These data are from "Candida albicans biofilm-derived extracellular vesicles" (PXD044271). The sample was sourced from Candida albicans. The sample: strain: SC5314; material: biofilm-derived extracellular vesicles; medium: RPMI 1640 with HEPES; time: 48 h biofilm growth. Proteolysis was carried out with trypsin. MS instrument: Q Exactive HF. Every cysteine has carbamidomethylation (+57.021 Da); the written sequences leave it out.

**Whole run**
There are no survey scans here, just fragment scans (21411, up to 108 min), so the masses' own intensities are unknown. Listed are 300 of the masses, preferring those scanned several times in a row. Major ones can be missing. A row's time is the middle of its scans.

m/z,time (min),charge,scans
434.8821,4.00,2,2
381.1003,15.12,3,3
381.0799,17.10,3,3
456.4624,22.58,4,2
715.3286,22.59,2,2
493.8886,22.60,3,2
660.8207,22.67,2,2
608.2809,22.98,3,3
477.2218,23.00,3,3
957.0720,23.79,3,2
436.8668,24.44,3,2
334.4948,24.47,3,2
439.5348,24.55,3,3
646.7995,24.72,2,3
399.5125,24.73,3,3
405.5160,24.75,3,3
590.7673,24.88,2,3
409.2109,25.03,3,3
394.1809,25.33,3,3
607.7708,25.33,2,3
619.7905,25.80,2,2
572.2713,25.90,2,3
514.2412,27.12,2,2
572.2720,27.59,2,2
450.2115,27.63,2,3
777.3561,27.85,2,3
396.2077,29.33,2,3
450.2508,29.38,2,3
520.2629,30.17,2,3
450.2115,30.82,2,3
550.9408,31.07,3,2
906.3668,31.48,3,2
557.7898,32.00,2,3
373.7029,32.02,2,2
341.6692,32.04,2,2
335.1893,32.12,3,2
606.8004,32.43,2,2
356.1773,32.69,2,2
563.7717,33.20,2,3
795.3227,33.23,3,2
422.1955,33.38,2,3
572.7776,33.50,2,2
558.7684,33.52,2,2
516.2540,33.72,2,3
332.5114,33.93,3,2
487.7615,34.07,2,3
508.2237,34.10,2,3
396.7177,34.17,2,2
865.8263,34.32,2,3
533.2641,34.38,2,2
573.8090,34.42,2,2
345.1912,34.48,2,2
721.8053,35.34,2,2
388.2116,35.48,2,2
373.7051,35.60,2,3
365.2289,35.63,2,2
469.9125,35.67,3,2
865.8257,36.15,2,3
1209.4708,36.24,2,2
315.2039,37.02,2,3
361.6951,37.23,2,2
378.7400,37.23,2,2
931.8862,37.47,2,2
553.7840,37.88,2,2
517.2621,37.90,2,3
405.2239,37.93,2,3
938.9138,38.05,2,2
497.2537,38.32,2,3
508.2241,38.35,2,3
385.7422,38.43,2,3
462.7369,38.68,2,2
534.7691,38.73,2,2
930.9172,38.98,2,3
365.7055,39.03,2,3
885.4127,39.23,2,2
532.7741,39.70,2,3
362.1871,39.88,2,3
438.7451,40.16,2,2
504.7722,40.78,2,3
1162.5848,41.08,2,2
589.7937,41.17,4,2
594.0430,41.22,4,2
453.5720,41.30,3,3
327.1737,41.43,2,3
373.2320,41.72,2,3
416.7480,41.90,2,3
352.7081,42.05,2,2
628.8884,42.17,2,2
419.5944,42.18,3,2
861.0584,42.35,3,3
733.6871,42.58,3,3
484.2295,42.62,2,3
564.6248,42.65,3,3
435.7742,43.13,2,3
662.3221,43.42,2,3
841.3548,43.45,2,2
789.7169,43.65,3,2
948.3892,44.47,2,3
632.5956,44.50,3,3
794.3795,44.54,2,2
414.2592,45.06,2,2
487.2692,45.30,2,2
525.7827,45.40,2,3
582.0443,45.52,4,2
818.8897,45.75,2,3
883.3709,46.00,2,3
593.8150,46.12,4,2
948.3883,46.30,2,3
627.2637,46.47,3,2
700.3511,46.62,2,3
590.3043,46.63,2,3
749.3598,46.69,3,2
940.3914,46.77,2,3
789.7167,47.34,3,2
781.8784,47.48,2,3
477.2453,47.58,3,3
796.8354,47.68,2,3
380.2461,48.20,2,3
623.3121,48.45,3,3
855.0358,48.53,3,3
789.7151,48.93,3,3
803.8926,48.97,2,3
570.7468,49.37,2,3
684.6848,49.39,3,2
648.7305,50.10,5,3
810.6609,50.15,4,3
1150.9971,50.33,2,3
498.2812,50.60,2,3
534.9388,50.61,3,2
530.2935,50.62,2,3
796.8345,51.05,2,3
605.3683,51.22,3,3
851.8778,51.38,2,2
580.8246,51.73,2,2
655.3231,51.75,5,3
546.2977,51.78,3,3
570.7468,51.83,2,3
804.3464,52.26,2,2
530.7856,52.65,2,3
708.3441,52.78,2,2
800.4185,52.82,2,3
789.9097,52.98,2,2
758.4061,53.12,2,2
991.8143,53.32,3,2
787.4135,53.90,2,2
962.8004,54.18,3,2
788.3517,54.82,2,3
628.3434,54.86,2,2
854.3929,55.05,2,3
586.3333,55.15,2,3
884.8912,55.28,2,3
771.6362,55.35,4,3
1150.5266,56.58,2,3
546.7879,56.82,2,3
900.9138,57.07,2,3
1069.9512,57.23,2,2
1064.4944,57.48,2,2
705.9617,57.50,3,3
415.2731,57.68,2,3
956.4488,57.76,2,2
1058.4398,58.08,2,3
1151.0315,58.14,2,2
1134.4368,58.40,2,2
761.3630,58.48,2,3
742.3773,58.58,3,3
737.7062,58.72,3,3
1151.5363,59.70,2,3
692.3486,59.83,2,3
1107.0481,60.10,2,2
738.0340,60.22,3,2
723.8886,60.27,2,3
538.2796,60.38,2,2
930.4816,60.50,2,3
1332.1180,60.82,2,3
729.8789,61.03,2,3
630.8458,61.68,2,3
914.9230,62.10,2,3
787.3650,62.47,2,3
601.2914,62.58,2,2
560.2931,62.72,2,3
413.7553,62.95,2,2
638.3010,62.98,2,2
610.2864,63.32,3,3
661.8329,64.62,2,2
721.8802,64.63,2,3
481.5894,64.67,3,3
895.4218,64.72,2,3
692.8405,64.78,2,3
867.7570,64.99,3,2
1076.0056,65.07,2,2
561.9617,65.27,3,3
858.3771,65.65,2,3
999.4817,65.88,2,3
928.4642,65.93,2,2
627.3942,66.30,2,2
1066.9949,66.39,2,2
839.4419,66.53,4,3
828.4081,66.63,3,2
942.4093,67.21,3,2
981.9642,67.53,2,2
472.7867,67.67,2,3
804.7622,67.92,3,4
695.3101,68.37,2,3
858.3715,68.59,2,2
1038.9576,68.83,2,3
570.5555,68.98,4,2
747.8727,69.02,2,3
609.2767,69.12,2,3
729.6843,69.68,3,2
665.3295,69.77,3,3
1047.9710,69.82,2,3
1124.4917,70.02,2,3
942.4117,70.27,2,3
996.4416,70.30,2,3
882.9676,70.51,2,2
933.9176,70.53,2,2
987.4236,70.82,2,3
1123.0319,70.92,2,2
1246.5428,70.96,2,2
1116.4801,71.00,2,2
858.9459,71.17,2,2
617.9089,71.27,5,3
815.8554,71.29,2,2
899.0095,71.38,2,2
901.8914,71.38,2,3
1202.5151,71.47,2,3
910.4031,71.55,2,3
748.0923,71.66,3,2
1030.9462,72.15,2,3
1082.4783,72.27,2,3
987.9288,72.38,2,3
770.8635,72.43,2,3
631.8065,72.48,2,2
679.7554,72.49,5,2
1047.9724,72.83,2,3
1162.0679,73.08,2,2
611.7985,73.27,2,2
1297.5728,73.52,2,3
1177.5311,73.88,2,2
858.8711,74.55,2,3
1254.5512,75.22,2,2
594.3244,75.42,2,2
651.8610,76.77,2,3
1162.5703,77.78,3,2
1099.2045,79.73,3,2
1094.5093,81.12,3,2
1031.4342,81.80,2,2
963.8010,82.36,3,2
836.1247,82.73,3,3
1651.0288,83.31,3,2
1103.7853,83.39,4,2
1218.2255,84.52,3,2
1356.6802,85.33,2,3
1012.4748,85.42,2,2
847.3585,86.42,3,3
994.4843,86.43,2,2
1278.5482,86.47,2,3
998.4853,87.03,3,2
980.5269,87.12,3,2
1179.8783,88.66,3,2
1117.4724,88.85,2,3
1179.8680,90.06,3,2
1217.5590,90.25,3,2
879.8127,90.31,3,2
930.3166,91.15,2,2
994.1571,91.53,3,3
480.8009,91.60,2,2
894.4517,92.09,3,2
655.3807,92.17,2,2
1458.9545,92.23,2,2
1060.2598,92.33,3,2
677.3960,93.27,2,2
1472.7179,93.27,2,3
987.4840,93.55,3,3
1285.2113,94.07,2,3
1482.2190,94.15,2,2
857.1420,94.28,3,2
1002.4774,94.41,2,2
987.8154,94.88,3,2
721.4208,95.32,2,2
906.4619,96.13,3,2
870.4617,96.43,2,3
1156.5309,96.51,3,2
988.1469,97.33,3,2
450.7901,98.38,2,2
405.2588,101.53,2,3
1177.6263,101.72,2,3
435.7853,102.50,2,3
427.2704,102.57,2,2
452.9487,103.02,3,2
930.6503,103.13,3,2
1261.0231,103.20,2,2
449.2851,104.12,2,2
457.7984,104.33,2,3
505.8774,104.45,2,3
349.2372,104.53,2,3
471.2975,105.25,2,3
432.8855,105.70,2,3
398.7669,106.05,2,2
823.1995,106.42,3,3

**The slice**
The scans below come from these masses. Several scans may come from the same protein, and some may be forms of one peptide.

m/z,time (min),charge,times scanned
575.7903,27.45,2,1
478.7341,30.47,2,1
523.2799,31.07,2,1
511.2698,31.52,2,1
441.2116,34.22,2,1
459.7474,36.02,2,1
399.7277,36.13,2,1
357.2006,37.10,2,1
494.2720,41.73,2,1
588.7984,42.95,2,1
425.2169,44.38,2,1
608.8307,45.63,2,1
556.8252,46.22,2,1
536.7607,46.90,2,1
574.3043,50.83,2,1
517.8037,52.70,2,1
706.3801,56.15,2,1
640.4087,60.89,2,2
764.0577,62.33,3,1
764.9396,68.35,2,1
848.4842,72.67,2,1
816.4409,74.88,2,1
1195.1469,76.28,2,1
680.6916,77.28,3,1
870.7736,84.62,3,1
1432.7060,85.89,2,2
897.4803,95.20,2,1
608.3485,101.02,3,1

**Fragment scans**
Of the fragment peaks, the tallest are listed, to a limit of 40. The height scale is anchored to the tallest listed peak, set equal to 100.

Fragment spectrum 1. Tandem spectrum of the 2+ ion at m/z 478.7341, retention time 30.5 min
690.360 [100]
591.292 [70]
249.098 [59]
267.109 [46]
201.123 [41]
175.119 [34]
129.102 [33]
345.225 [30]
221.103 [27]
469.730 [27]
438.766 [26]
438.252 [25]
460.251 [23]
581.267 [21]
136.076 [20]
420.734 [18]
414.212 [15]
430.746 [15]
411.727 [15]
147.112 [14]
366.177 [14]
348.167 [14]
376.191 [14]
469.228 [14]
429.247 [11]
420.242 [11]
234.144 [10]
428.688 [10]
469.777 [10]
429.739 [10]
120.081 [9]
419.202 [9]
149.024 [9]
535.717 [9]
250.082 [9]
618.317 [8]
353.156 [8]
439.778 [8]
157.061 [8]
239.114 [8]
Matched peaks: 175.119: y1; 239.114: a2; 249.098: b2-H2O; 267.109: b2; 345.225: y3; 348.167: b3-H2O; 366.177: b3; 414.212: y7++; 460.251: y4; 469.730: p-H2O++; 591.292: y5; 690.360: y6
Possible peptides:
1. EHVMDAVR | very high
Protein: Chaperone ATPase (HSP104, A0A1D8PTP9)

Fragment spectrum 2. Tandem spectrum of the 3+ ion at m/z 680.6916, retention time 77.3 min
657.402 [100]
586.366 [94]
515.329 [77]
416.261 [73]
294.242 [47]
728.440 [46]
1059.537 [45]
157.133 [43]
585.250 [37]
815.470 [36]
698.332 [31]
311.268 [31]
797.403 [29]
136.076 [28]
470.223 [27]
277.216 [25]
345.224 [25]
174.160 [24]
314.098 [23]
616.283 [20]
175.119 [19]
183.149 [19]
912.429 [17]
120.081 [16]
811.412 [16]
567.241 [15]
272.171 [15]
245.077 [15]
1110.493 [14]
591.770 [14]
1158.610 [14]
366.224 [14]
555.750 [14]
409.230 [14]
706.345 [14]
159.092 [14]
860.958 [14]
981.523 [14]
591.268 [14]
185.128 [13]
Matched peaks: 157.133: a2; 175.119: y1; 185.128: b2; 245.077: internal DE; 345.224: y3; 416.261: y4; 470.223: internal PDSAV; 515.329: y5; 585.250: internal PDSAVD; 586.366: y6; 657.402: y7; 728.440: y8; 815.470: y9; 981.523: b10; 1059.537: y11; 1158.610: y12
Possible peptides:
1. ALPDSAVDLVDESAAAVAVAR | very high
Protein: Chaperone ATPase (HSP104, A0A1D8PTP9)

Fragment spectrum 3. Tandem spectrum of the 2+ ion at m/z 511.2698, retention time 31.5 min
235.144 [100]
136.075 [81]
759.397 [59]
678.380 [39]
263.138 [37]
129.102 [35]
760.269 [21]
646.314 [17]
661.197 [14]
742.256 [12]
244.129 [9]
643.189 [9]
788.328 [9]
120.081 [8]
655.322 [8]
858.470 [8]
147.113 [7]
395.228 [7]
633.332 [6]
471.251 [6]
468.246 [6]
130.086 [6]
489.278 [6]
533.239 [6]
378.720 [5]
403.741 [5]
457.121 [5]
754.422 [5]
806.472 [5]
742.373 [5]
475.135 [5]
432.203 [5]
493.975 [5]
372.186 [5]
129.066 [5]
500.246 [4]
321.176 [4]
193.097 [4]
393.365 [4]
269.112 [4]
Matched peaks: 129.102: y1-H2O; 130.086: y1-NH3; 136.075: imm(Y); 147.113: y1; 235.144: a2; 244.129: y2-NH3; 263.138: b2; 372.186: y3-NH3; 500.246: y4-NH3; 646.314: y5; 742.373: y6-NH3; 759.397: y6; 858.470: y7
Possible peptides:
1. YVIEQQNK | high
Protein: 6-phosphogluconolactonase-like protein (SOL3, Q59PZ6)

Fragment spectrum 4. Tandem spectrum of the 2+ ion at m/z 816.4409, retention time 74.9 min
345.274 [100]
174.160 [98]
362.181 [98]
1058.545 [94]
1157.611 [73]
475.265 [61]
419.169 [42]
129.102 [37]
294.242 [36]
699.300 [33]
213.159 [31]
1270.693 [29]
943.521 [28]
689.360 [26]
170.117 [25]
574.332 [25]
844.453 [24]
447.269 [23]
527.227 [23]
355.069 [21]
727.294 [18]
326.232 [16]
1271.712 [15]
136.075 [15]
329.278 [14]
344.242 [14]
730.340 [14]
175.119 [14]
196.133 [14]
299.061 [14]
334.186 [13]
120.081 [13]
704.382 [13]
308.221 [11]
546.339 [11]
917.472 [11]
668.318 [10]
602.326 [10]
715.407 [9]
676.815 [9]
Matched peaks: 175.119: y1; 213.159: internal LV; 334.186: a3; 362.181: b3; 447.269: a4; 475.265: b4; 546.339: a5; 574.332: b5; 602.326: y5; 689.360: b6; 704.382: y12++; 715.407: y6; 844.453: y7; 917.472: b8; 943.521: y8; 1058.545: y9; 1157.611: y10; 1270.693: y11
Possible peptides:
1. (-17.03)-QLHLVDVEINALER | very high
Protein: Chaperone ATPase (HSP104, A0A1D8PTP9)

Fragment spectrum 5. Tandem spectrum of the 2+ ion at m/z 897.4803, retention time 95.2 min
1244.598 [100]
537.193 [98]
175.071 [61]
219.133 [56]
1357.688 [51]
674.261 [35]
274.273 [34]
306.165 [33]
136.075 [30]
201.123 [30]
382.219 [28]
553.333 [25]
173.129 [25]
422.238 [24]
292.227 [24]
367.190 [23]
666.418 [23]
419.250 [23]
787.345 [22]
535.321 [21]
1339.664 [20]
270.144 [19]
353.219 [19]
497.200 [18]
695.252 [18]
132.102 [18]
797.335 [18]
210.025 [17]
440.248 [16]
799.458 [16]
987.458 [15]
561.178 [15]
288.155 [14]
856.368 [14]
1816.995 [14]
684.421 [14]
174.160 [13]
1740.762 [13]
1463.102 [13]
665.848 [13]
Matched peaks: none
Possible peptides: unidentified

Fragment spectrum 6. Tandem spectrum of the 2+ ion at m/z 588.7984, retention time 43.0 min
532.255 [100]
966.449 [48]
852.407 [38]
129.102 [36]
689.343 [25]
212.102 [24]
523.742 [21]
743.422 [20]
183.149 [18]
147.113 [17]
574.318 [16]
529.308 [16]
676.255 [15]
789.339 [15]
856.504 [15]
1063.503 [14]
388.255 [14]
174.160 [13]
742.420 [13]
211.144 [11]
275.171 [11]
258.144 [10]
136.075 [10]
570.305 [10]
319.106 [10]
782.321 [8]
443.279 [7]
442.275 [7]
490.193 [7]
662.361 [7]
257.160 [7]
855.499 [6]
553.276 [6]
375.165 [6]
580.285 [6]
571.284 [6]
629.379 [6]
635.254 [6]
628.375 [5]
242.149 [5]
Matched peaks: 129.102: y1-H2O; 136.075: imm(Y); 147.113: y1; 183.149: a2; 211.144: b2; 212.102: internal PN; 242.149: internal IQ; 257.160: y2-H2O; 258.144: y2-NH3; 275.171: y2; 375.165: internal PNY; 388.255: y3; 490.193: internal PNYD; 523.742: y9-NH3++; 532.255: y9++; 574.318: y5; 580.285: p-NH3++; 676.255: internal PNYDAD; 689.343: y6; 789.339: b7; 852.407: y7; 966.449: y8; 1063.503: y9
Possible peptides:
1. LPNYDADIQK | very high
Protein: Homoserine dehydrogenase (HOM6, Q5AIA2)

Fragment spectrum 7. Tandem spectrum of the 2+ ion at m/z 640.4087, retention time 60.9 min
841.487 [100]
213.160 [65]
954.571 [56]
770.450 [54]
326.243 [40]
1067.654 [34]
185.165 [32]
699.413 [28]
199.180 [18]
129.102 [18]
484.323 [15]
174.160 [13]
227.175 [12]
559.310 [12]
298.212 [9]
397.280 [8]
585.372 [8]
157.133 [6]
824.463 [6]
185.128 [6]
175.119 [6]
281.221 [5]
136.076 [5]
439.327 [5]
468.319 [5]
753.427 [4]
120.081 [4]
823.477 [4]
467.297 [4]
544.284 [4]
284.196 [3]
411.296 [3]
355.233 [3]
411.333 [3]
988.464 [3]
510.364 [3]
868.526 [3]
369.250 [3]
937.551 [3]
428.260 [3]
Matched peaks: 157.133: internal IA-CO; 175.119: y1; 185.128: internal IA; 185.165: a2; 199.180: internal II-CO; 213.160: b2; 227.175: internal II; 298.212: internal IIA; 326.243: b3; 369.250: internal IIAA; 397.280: internal VIIA; 411.333: a4; 439.327: b4; 467.297: y4-NH3; 484.323: y4; 510.364: b5; 585.372: y5; 699.413: y6; 753.427: y7-NH3; 770.450: y7; 823.477: y8-H2O; 824.463: y8-NH3; 841.487: y8; 937.551: y9-NH3; 954.571: y9; 1067.654: y10
Possible peptides:
1. LVIIAANTPVLR | very high
Protein: Large ribosomal subunit protein eL30 (RPL30, A0A1D8PM75)

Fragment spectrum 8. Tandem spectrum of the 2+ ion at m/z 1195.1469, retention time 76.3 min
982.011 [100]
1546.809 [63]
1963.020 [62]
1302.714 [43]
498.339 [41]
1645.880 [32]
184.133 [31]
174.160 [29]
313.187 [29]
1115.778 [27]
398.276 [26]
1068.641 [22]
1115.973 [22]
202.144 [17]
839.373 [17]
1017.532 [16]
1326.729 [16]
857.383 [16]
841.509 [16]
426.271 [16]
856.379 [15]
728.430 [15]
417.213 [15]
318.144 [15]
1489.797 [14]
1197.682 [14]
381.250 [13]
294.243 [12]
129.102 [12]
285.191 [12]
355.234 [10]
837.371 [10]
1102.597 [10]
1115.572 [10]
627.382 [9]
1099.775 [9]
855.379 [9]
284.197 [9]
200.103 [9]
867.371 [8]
Matched peaks: 200.103: internal GAA; 284.197: b3; 313.187: internal LGAA; 318.144: internal PGY; 355.234: b4; 398.276: a5; 417.213: internal PGYV; 426.271: b5; 498.339: y4; 627.382: y5; 728.430: y6; 841.509: y7; 982.011: y18++; 1017.532: y19++; 1068.641: y10; 1197.682: y11; 1326.729: y12; 1489.797: y13; 1546.809: y14; 1645.880: y15; 1963.020: y18
Possible peptides:
1. LLGAAPGYVGYEEGGILTEPLIR as its M+1 isotope | very high
Protein: Chaperone ATPase (HSP104, A0A1D8PTP9)

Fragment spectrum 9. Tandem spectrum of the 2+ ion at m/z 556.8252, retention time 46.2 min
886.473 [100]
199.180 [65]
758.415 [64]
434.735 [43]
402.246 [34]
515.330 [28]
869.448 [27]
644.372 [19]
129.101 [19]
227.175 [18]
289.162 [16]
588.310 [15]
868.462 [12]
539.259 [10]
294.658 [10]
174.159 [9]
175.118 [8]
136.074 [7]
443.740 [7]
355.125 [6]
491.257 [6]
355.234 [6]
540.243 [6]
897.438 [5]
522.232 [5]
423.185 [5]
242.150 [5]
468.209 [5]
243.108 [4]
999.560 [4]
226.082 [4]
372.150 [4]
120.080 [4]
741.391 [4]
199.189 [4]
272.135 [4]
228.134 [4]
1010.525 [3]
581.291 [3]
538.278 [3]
Matched peaks: 175.118: y1; 199.180: a2; 227.175: b2; 228.134: internal LN; 242.150: internal IQ; 243.108: internal QN; 272.135: y2-NH3; 289.162: y2; 355.234: b3; 372.150: internal QNE; 402.246: y3; 434.735: y7-H2O++; 443.740: y7++; 515.330: y4; 581.291: b5-NH3; 644.372: y5; 741.391: y6-NH3; 758.415: y6; 868.462: y7-H2O; 869.448: y7-NH3; 886.473: y7; 999.560: y8
Possible peptides:
1. LIQNEILNR | very high
Protein: Chaperone ATPase (HSP104, A0A1D8PTP9)

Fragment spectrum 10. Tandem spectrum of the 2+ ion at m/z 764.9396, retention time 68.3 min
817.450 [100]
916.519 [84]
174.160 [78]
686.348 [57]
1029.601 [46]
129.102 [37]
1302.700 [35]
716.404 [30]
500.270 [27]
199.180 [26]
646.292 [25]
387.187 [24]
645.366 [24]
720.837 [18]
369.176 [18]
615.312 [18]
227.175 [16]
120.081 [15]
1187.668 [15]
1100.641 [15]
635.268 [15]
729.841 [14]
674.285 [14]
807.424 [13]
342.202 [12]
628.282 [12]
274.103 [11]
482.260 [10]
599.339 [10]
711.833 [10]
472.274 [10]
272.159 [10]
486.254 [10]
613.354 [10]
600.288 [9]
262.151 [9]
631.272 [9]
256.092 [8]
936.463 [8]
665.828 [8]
Matched peaks: 199.180: a2; 227.175: b2; 256.092: internal DSA-H2O; 262.151: y2; 272.159: internal SAL; 274.103: internal DSA; 342.202: b3; 387.187: internal LDSA; 472.274: a5; 482.260: b5-H2O; 500.270: b5; 613.354: b6; 645.366: y6; 716.404: y7; 817.450: y8; 916.519: y9; 1029.601: y10; 1100.641: y11; 1187.668: y12; 1302.700: y13
Possible peptides:
1. ILDSALVTAAQLASR | very high
Protein: Chaperone ATPase (HSP104, A0A1D8PTP9)

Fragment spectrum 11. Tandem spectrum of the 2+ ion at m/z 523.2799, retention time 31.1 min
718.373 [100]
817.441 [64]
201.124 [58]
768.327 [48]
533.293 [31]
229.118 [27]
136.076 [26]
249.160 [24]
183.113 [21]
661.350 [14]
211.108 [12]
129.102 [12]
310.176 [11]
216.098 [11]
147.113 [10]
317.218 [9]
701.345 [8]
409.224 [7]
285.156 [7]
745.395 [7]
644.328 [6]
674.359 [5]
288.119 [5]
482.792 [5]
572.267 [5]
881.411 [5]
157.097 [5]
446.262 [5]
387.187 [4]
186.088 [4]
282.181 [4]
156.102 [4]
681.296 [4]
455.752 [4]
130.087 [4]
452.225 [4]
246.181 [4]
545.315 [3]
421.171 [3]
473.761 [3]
Matched peaks: 129.102: y1-H2O; 130.087: y1-NH3; 147.113: y1; 157.097: internal VG; 186.088: internal GQ; 201.124: a2; 211.108: b2-H2O; 216.098: internal QS; 229.118: b2; 246.181: y2; 285.156: internal VGQ; 288.119: internal SEA; 310.176: b3-H2O; 317.218: y3; 387.187: internal SEAV; 409.224: y8++; 446.262: y4; 533.293: y5; 644.328: y6-NH3; 661.350: y6; 701.345: y7-NH3; 718.373: y7; 817.441: y8
Possible peptides:
1. EVVGQSEAVK | very high
Protein: Chaperone ATPase (HSP104, A0A1D8PTP9)

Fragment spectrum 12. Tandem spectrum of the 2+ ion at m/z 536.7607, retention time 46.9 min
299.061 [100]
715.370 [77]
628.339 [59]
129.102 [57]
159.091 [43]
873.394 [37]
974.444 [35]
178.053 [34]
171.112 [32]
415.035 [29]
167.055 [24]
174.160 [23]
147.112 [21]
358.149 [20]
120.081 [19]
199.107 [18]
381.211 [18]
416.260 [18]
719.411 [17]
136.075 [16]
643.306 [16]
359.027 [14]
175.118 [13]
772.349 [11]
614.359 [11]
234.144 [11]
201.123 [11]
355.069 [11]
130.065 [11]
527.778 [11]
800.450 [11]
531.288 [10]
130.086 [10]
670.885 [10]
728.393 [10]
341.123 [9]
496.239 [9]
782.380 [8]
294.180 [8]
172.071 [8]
Matched peaks: 159.091: imm(W); 172.071: b2; 175.118: y1; 341.123: b3-NH3; 358.149: b3; 416.260: y4; 531.288: y5; 628.339: y6; 715.370: y7
Possible peptides:
1. NGWSPDLGAR | very high
Protein: Chaperone ATPase (HSP104, A0A1D8PTP9)

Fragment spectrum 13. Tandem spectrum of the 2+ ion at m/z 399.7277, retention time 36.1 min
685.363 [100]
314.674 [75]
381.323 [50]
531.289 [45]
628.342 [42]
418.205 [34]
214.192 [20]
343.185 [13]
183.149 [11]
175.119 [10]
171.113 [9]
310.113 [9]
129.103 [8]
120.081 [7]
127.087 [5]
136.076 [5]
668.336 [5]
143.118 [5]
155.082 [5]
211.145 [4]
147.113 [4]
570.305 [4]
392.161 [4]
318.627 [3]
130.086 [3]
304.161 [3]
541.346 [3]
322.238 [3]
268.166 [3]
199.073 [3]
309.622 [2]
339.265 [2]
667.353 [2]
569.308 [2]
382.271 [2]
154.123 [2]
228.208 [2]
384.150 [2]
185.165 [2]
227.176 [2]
Matched peaks: 127.087: internal GP-CO; 143.118: a2; 155.082: internal GP; 171.113: b2; 175.119: y1; 183.149: internal PL-CO; 211.145: internal PL; 268.166: b3; 304.161: y2; 314.674: y5++; 343.185: y6++; 418.205: y3; 531.289: y4; 628.342: y5; 667.353: y6-H2O; 668.336: y6-NH3; 685.363: y6
Possible peptides:
1. IGPLNER | very high
Protein: Chaperone ATPase (HSP104, A0A1D8PTP9)

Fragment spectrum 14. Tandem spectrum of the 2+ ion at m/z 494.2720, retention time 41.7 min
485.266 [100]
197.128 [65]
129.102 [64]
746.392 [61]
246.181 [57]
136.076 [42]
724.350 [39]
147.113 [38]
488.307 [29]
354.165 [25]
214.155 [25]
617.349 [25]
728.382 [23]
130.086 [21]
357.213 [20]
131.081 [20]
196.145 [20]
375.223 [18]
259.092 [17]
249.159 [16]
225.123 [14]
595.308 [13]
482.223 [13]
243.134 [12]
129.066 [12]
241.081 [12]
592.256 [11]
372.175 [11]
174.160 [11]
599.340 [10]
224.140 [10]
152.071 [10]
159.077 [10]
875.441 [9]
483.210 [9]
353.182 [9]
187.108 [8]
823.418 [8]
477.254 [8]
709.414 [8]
Matched peaks: 129.102: y1-H2O; 130.086: y1-NH3; 147.113: y1; 214.155: a2; 224.140: b2-H2O; 225.123: b2-NH3; 241.081: internal EE-H2O; 243.134: internal IE; 246.181: y2; 259.092: internal EE; 353.182: b3-H2O; 354.165: b3-NH3; 357.213: y3-H2O; 372.175: internal IEE; 375.223: y3; 482.223: b4-H2O; 483.210: b4-NH3; 485.266: p-H2O++; 488.307: y4; 595.308: b5-H2O; 599.340: y5-H2O; 617.349: y5; 724.350: b6-H2O; 728.382: y6-H2O; 746.392: y6; 823.418: b7-H2O
Possible peptides:
1. QIEELEVK | very high
Protein: Chaperone ATPase (HSP104, A0A1D8PTP9)

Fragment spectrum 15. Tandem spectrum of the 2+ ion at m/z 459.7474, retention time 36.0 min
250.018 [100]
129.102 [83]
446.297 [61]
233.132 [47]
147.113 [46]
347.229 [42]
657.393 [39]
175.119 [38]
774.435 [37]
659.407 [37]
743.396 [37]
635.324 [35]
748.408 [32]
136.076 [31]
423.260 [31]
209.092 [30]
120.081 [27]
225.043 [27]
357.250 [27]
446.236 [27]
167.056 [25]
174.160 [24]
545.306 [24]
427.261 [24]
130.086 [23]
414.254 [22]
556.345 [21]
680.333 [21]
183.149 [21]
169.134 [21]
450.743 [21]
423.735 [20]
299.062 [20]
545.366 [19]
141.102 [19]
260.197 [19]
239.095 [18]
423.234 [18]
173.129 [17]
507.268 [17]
Matched peaks: 129.102: y1-H2O; 130.086: y1-NH3; 147.113: y1; 260.197: y2; 347.229: y3; 446.297: y4; 450.743: p-H2O++; 545.366: y5; 659.407: y6; 774.435: y7
Possible peptides:
1. GSDNVVSIK | very high
Protein: Homoserine dehydrogenase (HOM6, Q5AIA2)

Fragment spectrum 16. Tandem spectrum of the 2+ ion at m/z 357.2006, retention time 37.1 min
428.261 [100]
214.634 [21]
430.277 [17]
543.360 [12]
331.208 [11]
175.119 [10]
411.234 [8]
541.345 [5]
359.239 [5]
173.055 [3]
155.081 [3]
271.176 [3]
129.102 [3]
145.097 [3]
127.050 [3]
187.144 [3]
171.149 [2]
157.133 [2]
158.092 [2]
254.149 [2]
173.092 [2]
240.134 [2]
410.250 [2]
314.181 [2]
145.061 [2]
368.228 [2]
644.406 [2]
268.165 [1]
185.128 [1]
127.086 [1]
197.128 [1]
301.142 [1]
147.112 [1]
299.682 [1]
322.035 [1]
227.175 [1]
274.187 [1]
Matched peaks: 127.086: internal PG-CO; 145.061: a2; 155.081: internal PG; 158.092: y1-NH3; 173.055: b2; 175.119: y1; 214.634: y4++; 254.149: internal PGV; 268.165: internal IPG; 271.176: y5++; 274.187: y2; 314.181: y3-NH3; 331.208: y3; 410.250: y4-H2O; 411.234: y4-NH3; 428.261: y4; 541.345: y5
Possible peptides:
1. GDIPGVR | very high
Protein: Small ribosomal subunit protein uS12 (RPS23A, A0A1D8PDU3)

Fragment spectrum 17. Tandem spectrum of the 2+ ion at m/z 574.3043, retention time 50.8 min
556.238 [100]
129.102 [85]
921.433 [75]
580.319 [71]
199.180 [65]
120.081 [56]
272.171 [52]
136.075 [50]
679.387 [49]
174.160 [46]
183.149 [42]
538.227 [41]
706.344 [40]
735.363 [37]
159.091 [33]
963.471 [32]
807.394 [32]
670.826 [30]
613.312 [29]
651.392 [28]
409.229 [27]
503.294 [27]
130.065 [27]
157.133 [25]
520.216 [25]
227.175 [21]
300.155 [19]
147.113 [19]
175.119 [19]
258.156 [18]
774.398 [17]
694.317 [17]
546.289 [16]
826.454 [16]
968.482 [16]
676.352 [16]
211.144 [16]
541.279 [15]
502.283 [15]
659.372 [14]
Matched peaks: 129.102: y1-H2O; 147.113: y1; 199.180: a2; 227.175: b2; 676.352: y6; 807.394: y7; 921.433: y8
Possible peptides:
1. LINMEAELSK | moderate
Protein: Chaperone ATPase (HSP104, A0A1D8PTP9), if the peptide is right

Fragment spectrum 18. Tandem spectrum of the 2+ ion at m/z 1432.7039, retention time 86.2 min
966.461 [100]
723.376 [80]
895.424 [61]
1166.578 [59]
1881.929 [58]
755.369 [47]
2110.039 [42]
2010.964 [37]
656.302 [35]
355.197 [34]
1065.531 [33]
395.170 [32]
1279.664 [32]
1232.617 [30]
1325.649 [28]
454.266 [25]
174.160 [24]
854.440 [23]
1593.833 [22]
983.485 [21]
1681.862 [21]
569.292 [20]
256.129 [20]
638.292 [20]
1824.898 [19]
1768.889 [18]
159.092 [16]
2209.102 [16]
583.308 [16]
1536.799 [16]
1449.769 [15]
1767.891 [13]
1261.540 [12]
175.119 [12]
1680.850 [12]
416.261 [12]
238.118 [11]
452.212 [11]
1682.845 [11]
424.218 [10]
Matched peaks: none
Possible peptides: no confident match

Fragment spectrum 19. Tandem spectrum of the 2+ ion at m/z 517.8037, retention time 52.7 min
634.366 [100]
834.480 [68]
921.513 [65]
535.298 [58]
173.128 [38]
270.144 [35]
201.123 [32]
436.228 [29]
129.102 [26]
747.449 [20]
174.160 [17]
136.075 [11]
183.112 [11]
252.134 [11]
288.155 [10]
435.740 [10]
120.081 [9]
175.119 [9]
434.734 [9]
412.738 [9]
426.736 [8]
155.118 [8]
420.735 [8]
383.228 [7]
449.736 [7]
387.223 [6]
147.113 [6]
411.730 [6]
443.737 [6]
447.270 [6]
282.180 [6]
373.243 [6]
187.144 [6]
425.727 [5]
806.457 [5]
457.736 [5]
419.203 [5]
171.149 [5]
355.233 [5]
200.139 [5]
Matched peaks: 120.081: imm(F); 173.128: a2; 175.119: y1; 183.112: b2-H2O; 201.123: b2; 270.144: b3-H2O; 288.155: b3; 383.228: b4-H2O; 387.223: internal SSIV; 419.203: y3-NH3; 436.228: y3; 535.298: y4; 634.366: y5; 747.449: y6; 834.480: y7; 921.513: y8
Possible peptides:
1. ISSIVVFNR | very high
Protein: Chaperone ATPase (HSP104, A0A1D8PTP9)

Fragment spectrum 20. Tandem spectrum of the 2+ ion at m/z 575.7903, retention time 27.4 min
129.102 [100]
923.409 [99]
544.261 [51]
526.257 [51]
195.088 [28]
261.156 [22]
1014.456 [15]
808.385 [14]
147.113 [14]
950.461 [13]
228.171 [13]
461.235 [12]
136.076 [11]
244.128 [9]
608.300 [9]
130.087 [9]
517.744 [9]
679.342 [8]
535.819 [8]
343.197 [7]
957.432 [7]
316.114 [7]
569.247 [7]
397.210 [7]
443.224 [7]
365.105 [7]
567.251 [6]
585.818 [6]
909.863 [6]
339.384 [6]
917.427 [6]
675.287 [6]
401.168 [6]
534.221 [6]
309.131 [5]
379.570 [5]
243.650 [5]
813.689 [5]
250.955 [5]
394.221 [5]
Matched peaks: 129.102: y1-H2O; 130.087: y1-NH3; 147.113: y1; 228.171: b2; 244.128: y2-NH3; 261.156: y2; 316.114: internal DEA; 343.197: b3; 443.224: y4-H2O; 461.235: y4; 517.744: y9-NH3++; 526.257: y9++; 608.300: y5; 679.342: y6; 808.385: y7; 923.409: y8
Possible peptides:
1. VKDEAFAENK | very high
Protein: Homoserine dehydrogenase (HOM6, Q5AIA2)

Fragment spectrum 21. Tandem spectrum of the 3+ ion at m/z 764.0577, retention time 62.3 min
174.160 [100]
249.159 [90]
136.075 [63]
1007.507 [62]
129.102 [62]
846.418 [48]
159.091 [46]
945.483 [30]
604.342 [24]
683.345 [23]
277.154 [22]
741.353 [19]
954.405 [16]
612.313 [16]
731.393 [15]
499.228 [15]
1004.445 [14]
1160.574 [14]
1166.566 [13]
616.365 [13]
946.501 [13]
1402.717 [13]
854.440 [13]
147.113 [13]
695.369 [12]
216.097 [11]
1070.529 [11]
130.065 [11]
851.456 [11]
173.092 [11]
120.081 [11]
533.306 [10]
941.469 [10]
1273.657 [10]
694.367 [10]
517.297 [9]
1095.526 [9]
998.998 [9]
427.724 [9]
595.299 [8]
Matched peaks: 129.102: y1-H2O; 136.075: imm(Y); 147.113: y1; 216.097: internal SQ; 249.159: a2; 277.154: b2; 499.228: internal PTYH; 517.297: y4; 612.313: internal PTYHL; 616.365: y5; 731.393: y6; 741.353: internal PTYHLE; 846.418: y7; 945.483: y8; 998.998: y17-NH3++; 1007.507: y17++; 1160.574: y10; 1273.657: y11
Possible peptides:
1. LYPTYHLELSQVDDVEQLK | very high
Protein: V-type proton ATPase subunit (VMA6, A0A1D8PKX3)

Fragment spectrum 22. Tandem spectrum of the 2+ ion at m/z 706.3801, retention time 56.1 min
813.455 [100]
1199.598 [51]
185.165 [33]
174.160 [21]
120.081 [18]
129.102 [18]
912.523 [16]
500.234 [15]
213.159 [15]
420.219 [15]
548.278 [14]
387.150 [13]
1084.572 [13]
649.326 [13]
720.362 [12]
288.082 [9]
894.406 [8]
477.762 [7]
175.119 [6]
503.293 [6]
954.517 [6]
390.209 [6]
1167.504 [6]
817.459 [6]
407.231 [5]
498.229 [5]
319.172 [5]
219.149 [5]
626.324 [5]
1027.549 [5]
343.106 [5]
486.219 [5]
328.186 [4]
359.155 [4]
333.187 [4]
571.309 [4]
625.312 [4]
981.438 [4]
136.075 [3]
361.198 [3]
Matched peaks: 175.119: y1; 185.165: a2; 213.159: b2; 288.082: internal DGD; 319.172: y3; 328.186: b3; 387.150: internal VDGD; 390.209: y4; 407.231: y8++; 500.234: b5; 503.293: y5; 813.455: y8; 912.523: y9; 1027.549: y10; 1084.572: y11; 1199.598: y12
Possible peptides:
1. IVDGDVPNVLAGSR | very high
Protein: Chaperone ATPase (HSP104, A0A1D8PTP9)

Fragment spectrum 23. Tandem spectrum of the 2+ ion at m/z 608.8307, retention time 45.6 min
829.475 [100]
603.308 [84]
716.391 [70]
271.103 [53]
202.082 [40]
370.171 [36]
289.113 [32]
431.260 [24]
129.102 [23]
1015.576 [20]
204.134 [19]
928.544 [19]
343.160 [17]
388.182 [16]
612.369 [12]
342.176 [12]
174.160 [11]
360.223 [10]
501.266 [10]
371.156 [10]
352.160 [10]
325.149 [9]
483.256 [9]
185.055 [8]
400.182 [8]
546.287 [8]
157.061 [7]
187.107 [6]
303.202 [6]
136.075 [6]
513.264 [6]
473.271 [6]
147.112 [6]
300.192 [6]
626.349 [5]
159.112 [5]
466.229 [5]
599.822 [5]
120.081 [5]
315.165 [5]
Matched peaks: 129.102: y1-H2O; 147.112: y1; 185.055: b2-NH3; 187.107: y2-NH3; 202.082: b2; 204.134: y2; 271.103: b3-H2O; 289.113: b3; 300.192: internal SVL; 303.202: y3; 343.160: internal DAGV; 360.223: y4; 370.171: b4-H2O; 371.156: b4-NH3; 388.182: b4; 431.260: y5; 473.271: a5; 483.256: b5-H2O; 501.266: b5; 546.287: y6; 599.822: p-H2O++; 603.308: y7; 716.391: y8; 829.475: y9; 928.544: y10; 1015.576: y11
Possible peptides:
1. SNSVLIGDAGVGK | very high
Protein: Chaperone ATPase (HSP104, A0A1D8PTP9)

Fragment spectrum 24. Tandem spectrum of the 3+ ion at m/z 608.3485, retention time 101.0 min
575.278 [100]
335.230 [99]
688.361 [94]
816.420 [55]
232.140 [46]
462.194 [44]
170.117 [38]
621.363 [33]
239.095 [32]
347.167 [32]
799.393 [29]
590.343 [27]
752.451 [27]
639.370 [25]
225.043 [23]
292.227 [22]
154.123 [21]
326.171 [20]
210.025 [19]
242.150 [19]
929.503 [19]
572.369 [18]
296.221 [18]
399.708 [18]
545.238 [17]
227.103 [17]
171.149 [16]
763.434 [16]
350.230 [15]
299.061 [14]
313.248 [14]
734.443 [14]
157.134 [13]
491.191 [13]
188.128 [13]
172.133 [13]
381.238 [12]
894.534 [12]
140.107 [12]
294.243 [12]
Matched peaks: 227.103: internal PE; 232.140: y2; 242.150: internal LQ; 326.171: internal PEV; 347.167: y3; 399.708: y7-H2O++; 462.194: y4; 575.278: y5; 639.370: internal PEVLTV; 688.361: y6; 763.434: b8-H2O; 799.393: y7-NH3; 816.420: y7; 894.534: b9; 929.503: y8
Possible peptides:
1. AAPEVLTVLLQILDDGR | high
Protein: Chaperone ATPase (HSP104, A0A1D8PTP9)

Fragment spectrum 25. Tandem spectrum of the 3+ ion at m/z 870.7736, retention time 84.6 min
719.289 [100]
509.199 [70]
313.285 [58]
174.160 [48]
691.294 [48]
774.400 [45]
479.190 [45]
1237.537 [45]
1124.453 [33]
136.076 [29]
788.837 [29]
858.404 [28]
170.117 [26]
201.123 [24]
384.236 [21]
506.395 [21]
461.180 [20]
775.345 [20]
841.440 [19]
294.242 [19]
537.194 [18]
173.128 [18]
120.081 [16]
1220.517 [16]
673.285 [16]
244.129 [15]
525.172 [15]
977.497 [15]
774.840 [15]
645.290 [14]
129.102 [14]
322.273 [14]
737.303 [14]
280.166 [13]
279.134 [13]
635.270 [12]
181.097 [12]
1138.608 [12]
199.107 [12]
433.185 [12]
Matched peaks: none
Possible peptides: unidentified

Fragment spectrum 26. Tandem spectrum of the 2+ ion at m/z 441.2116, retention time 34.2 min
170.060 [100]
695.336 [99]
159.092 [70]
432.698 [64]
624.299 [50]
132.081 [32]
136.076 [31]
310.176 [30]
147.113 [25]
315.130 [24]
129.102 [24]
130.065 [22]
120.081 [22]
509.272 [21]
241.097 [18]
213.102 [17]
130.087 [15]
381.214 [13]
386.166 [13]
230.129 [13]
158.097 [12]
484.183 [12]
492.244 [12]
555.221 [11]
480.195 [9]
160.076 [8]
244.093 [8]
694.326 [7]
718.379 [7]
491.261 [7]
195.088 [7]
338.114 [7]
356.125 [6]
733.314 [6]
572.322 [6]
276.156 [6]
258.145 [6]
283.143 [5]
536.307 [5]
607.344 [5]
Matched peaks: 129.102: y1-H2O; 130.087: y1-NH3; 136.076: imm(Y); 147.113: y1; 159.092: imm(W); 230.129: a2; 244.093: internal DQ; 310.176: y2; 315.130: internal ADQ; 381.214: y3; 386.166: internal ADQA; 432.698: p-NH3++; 484.183: b4-NH3; 491.261: y4-H2O; 492.244: y4-NH3; 509.272: y4; 555.221: b5-NH3; 624.299: y5; 695.336: y6
Possible peptides:
1. WADQAYK | very high
Protein: Small ribosomal subunit protein uS12 (RPS23A, A0A1D8PDU3)

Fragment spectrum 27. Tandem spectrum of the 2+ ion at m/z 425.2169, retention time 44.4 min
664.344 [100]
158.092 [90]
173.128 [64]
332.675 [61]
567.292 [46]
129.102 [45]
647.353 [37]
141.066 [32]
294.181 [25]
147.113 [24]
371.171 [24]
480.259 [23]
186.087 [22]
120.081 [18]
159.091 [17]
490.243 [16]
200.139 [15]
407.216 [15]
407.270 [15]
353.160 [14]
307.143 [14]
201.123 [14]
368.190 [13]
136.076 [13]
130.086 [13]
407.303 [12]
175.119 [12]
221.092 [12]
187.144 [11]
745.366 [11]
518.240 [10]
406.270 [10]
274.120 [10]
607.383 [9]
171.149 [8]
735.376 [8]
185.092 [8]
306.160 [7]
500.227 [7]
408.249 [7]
Matched peaks: 120.081: imm(F); 129.102: y1-H2O; 130.086: y1-NH3; 147.113: y1; 158.092: a2; 159.091: imm(W); 185.092: internal PS; 186.087: b2; 274.120: internal SW; 294.181: y2; 332.675: y5++; 353.160: internal PSW-H2O; 368.190: y6++; 371.171: internal PSW; 480.259: y3; 518.240: internal PSWF; 567.292: y4; 664.344: y5; 735.376: y6
Possible peptides:
1. NAPSWFK | very high
Protein: Small ribosomal subunit protein uS15 (RPS13, A0A1D8PPE0)

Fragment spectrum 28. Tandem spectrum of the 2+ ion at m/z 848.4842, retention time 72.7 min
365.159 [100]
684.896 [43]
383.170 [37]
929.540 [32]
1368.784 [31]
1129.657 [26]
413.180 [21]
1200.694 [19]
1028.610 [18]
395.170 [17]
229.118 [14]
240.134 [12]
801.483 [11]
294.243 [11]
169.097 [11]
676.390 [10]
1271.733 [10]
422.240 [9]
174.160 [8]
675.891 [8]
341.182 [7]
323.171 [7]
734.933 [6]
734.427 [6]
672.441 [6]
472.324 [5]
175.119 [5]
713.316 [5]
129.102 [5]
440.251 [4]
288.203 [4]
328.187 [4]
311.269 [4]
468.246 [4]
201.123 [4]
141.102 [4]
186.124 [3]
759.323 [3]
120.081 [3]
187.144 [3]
Matched peaks: 141.102: internal PA-CO; 169.097: internal PA; 175.119: y1; 201.123: a2; 229.118: b2; 240.134: internal PAA; 288.203: y2; 328.187: b3; 341.182: internal PAAT; 440.251: internal PAATV; 472.324: y4; 672.441: y6; 675.891: y13-H2O++; 676.390: y13-H2O++ M+1; 684.896: y13++; 734.427: y14++; 734.933: y14++ M+1; 801.483: y7; 929.540: y8; 1028.610: y9; 1129.657: y10; 1200.694: y11; 1271.733: y12; 1368.784: y13
Possible peptides:
1. IDVPAATVQETVAILR | very high
Protein: Chaperone ATPase (HSP104, A0A1D8PTP9)

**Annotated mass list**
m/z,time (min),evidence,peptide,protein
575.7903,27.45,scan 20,VKDEAFAENK,HOM6
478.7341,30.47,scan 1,EHVMDAVR,HSP104
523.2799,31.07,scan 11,EVVGQSEAVK,HSP104
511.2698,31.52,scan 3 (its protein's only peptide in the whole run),YVIEQQNK,SOL3 (rests on one peptide)
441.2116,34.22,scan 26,WADQAYK,RPS23A
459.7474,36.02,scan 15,GSDNVVSIK,HOM6
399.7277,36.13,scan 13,IGPLNER,HSP104
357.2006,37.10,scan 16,GDIPGVR,RPS23A
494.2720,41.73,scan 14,QIEELEVK,HSP104
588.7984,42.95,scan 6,LPNYDADIQK,HOM6
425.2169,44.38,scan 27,NAPSWFK,RPS13
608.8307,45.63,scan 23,SNSVLIGDAGVGK,HSP104
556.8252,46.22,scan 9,LIQNEILNR,HSP104
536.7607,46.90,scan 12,NGWSPDLGAR,HSP104
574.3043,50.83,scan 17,LINMEAELSK (uncertain),"HSP104, if the peptide is right"
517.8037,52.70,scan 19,ISSIVVFNR,HSP104
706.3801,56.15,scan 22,IVDGDVPNVLAGSR,HSP104
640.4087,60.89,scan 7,LVIIAANTPVLR,RPL30
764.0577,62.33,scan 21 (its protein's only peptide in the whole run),LYPTYHLELSQVDDVEQLK,VMA6 (rests on one peptide)
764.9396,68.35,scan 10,ILDSALVTAAQLASR,HSP104
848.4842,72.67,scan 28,IDVPAATVQETVAILR,HSP104
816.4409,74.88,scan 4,(-17.03)-QLHLVDVEINALER,HSP104
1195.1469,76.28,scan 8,LLGAAPGYVGYEEGGILTEPLIR as its M+1 isotope,HSP104
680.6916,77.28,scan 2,ALPDSAVDLVDESAAAVAVAR,HSP104
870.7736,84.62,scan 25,unknown,-
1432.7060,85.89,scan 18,unknown,-
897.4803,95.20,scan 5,unknown,-
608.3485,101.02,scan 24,AAPEVLTVLLQILDDGR,HSP104

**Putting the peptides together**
- Scans 1, 2, 4, 8, 9, 10, 11, 12, 13, 14, 19, 22, 23, 24 and 28: 15 peptides of Chaperone ATPase (HSP104, A0A1D8PTP9). These scans cover residues 204-216, 227-240, 336-351, 365-379, 385-405, 418-431, 457-463, 514-521, 576-585, 652-674, 688-704, 745-752, 763-771, 814-823 and 828-836 of its 899 residues. Scan 17 may belong here too.
- Scans 6, 15 and 20: 3 peptides of Homoserine dehydrogenase (HOM6, Q5AIA2). These scans cover residues 262-281 and 314-322 of its 359 residues.
- Scans 16 and 26: 2 peptides of Small ribosomal subunit protein uS12 (RPS23A, A0A1D8PDU3). These scans cover residues 24-30 and 115-121 of its 145 residues.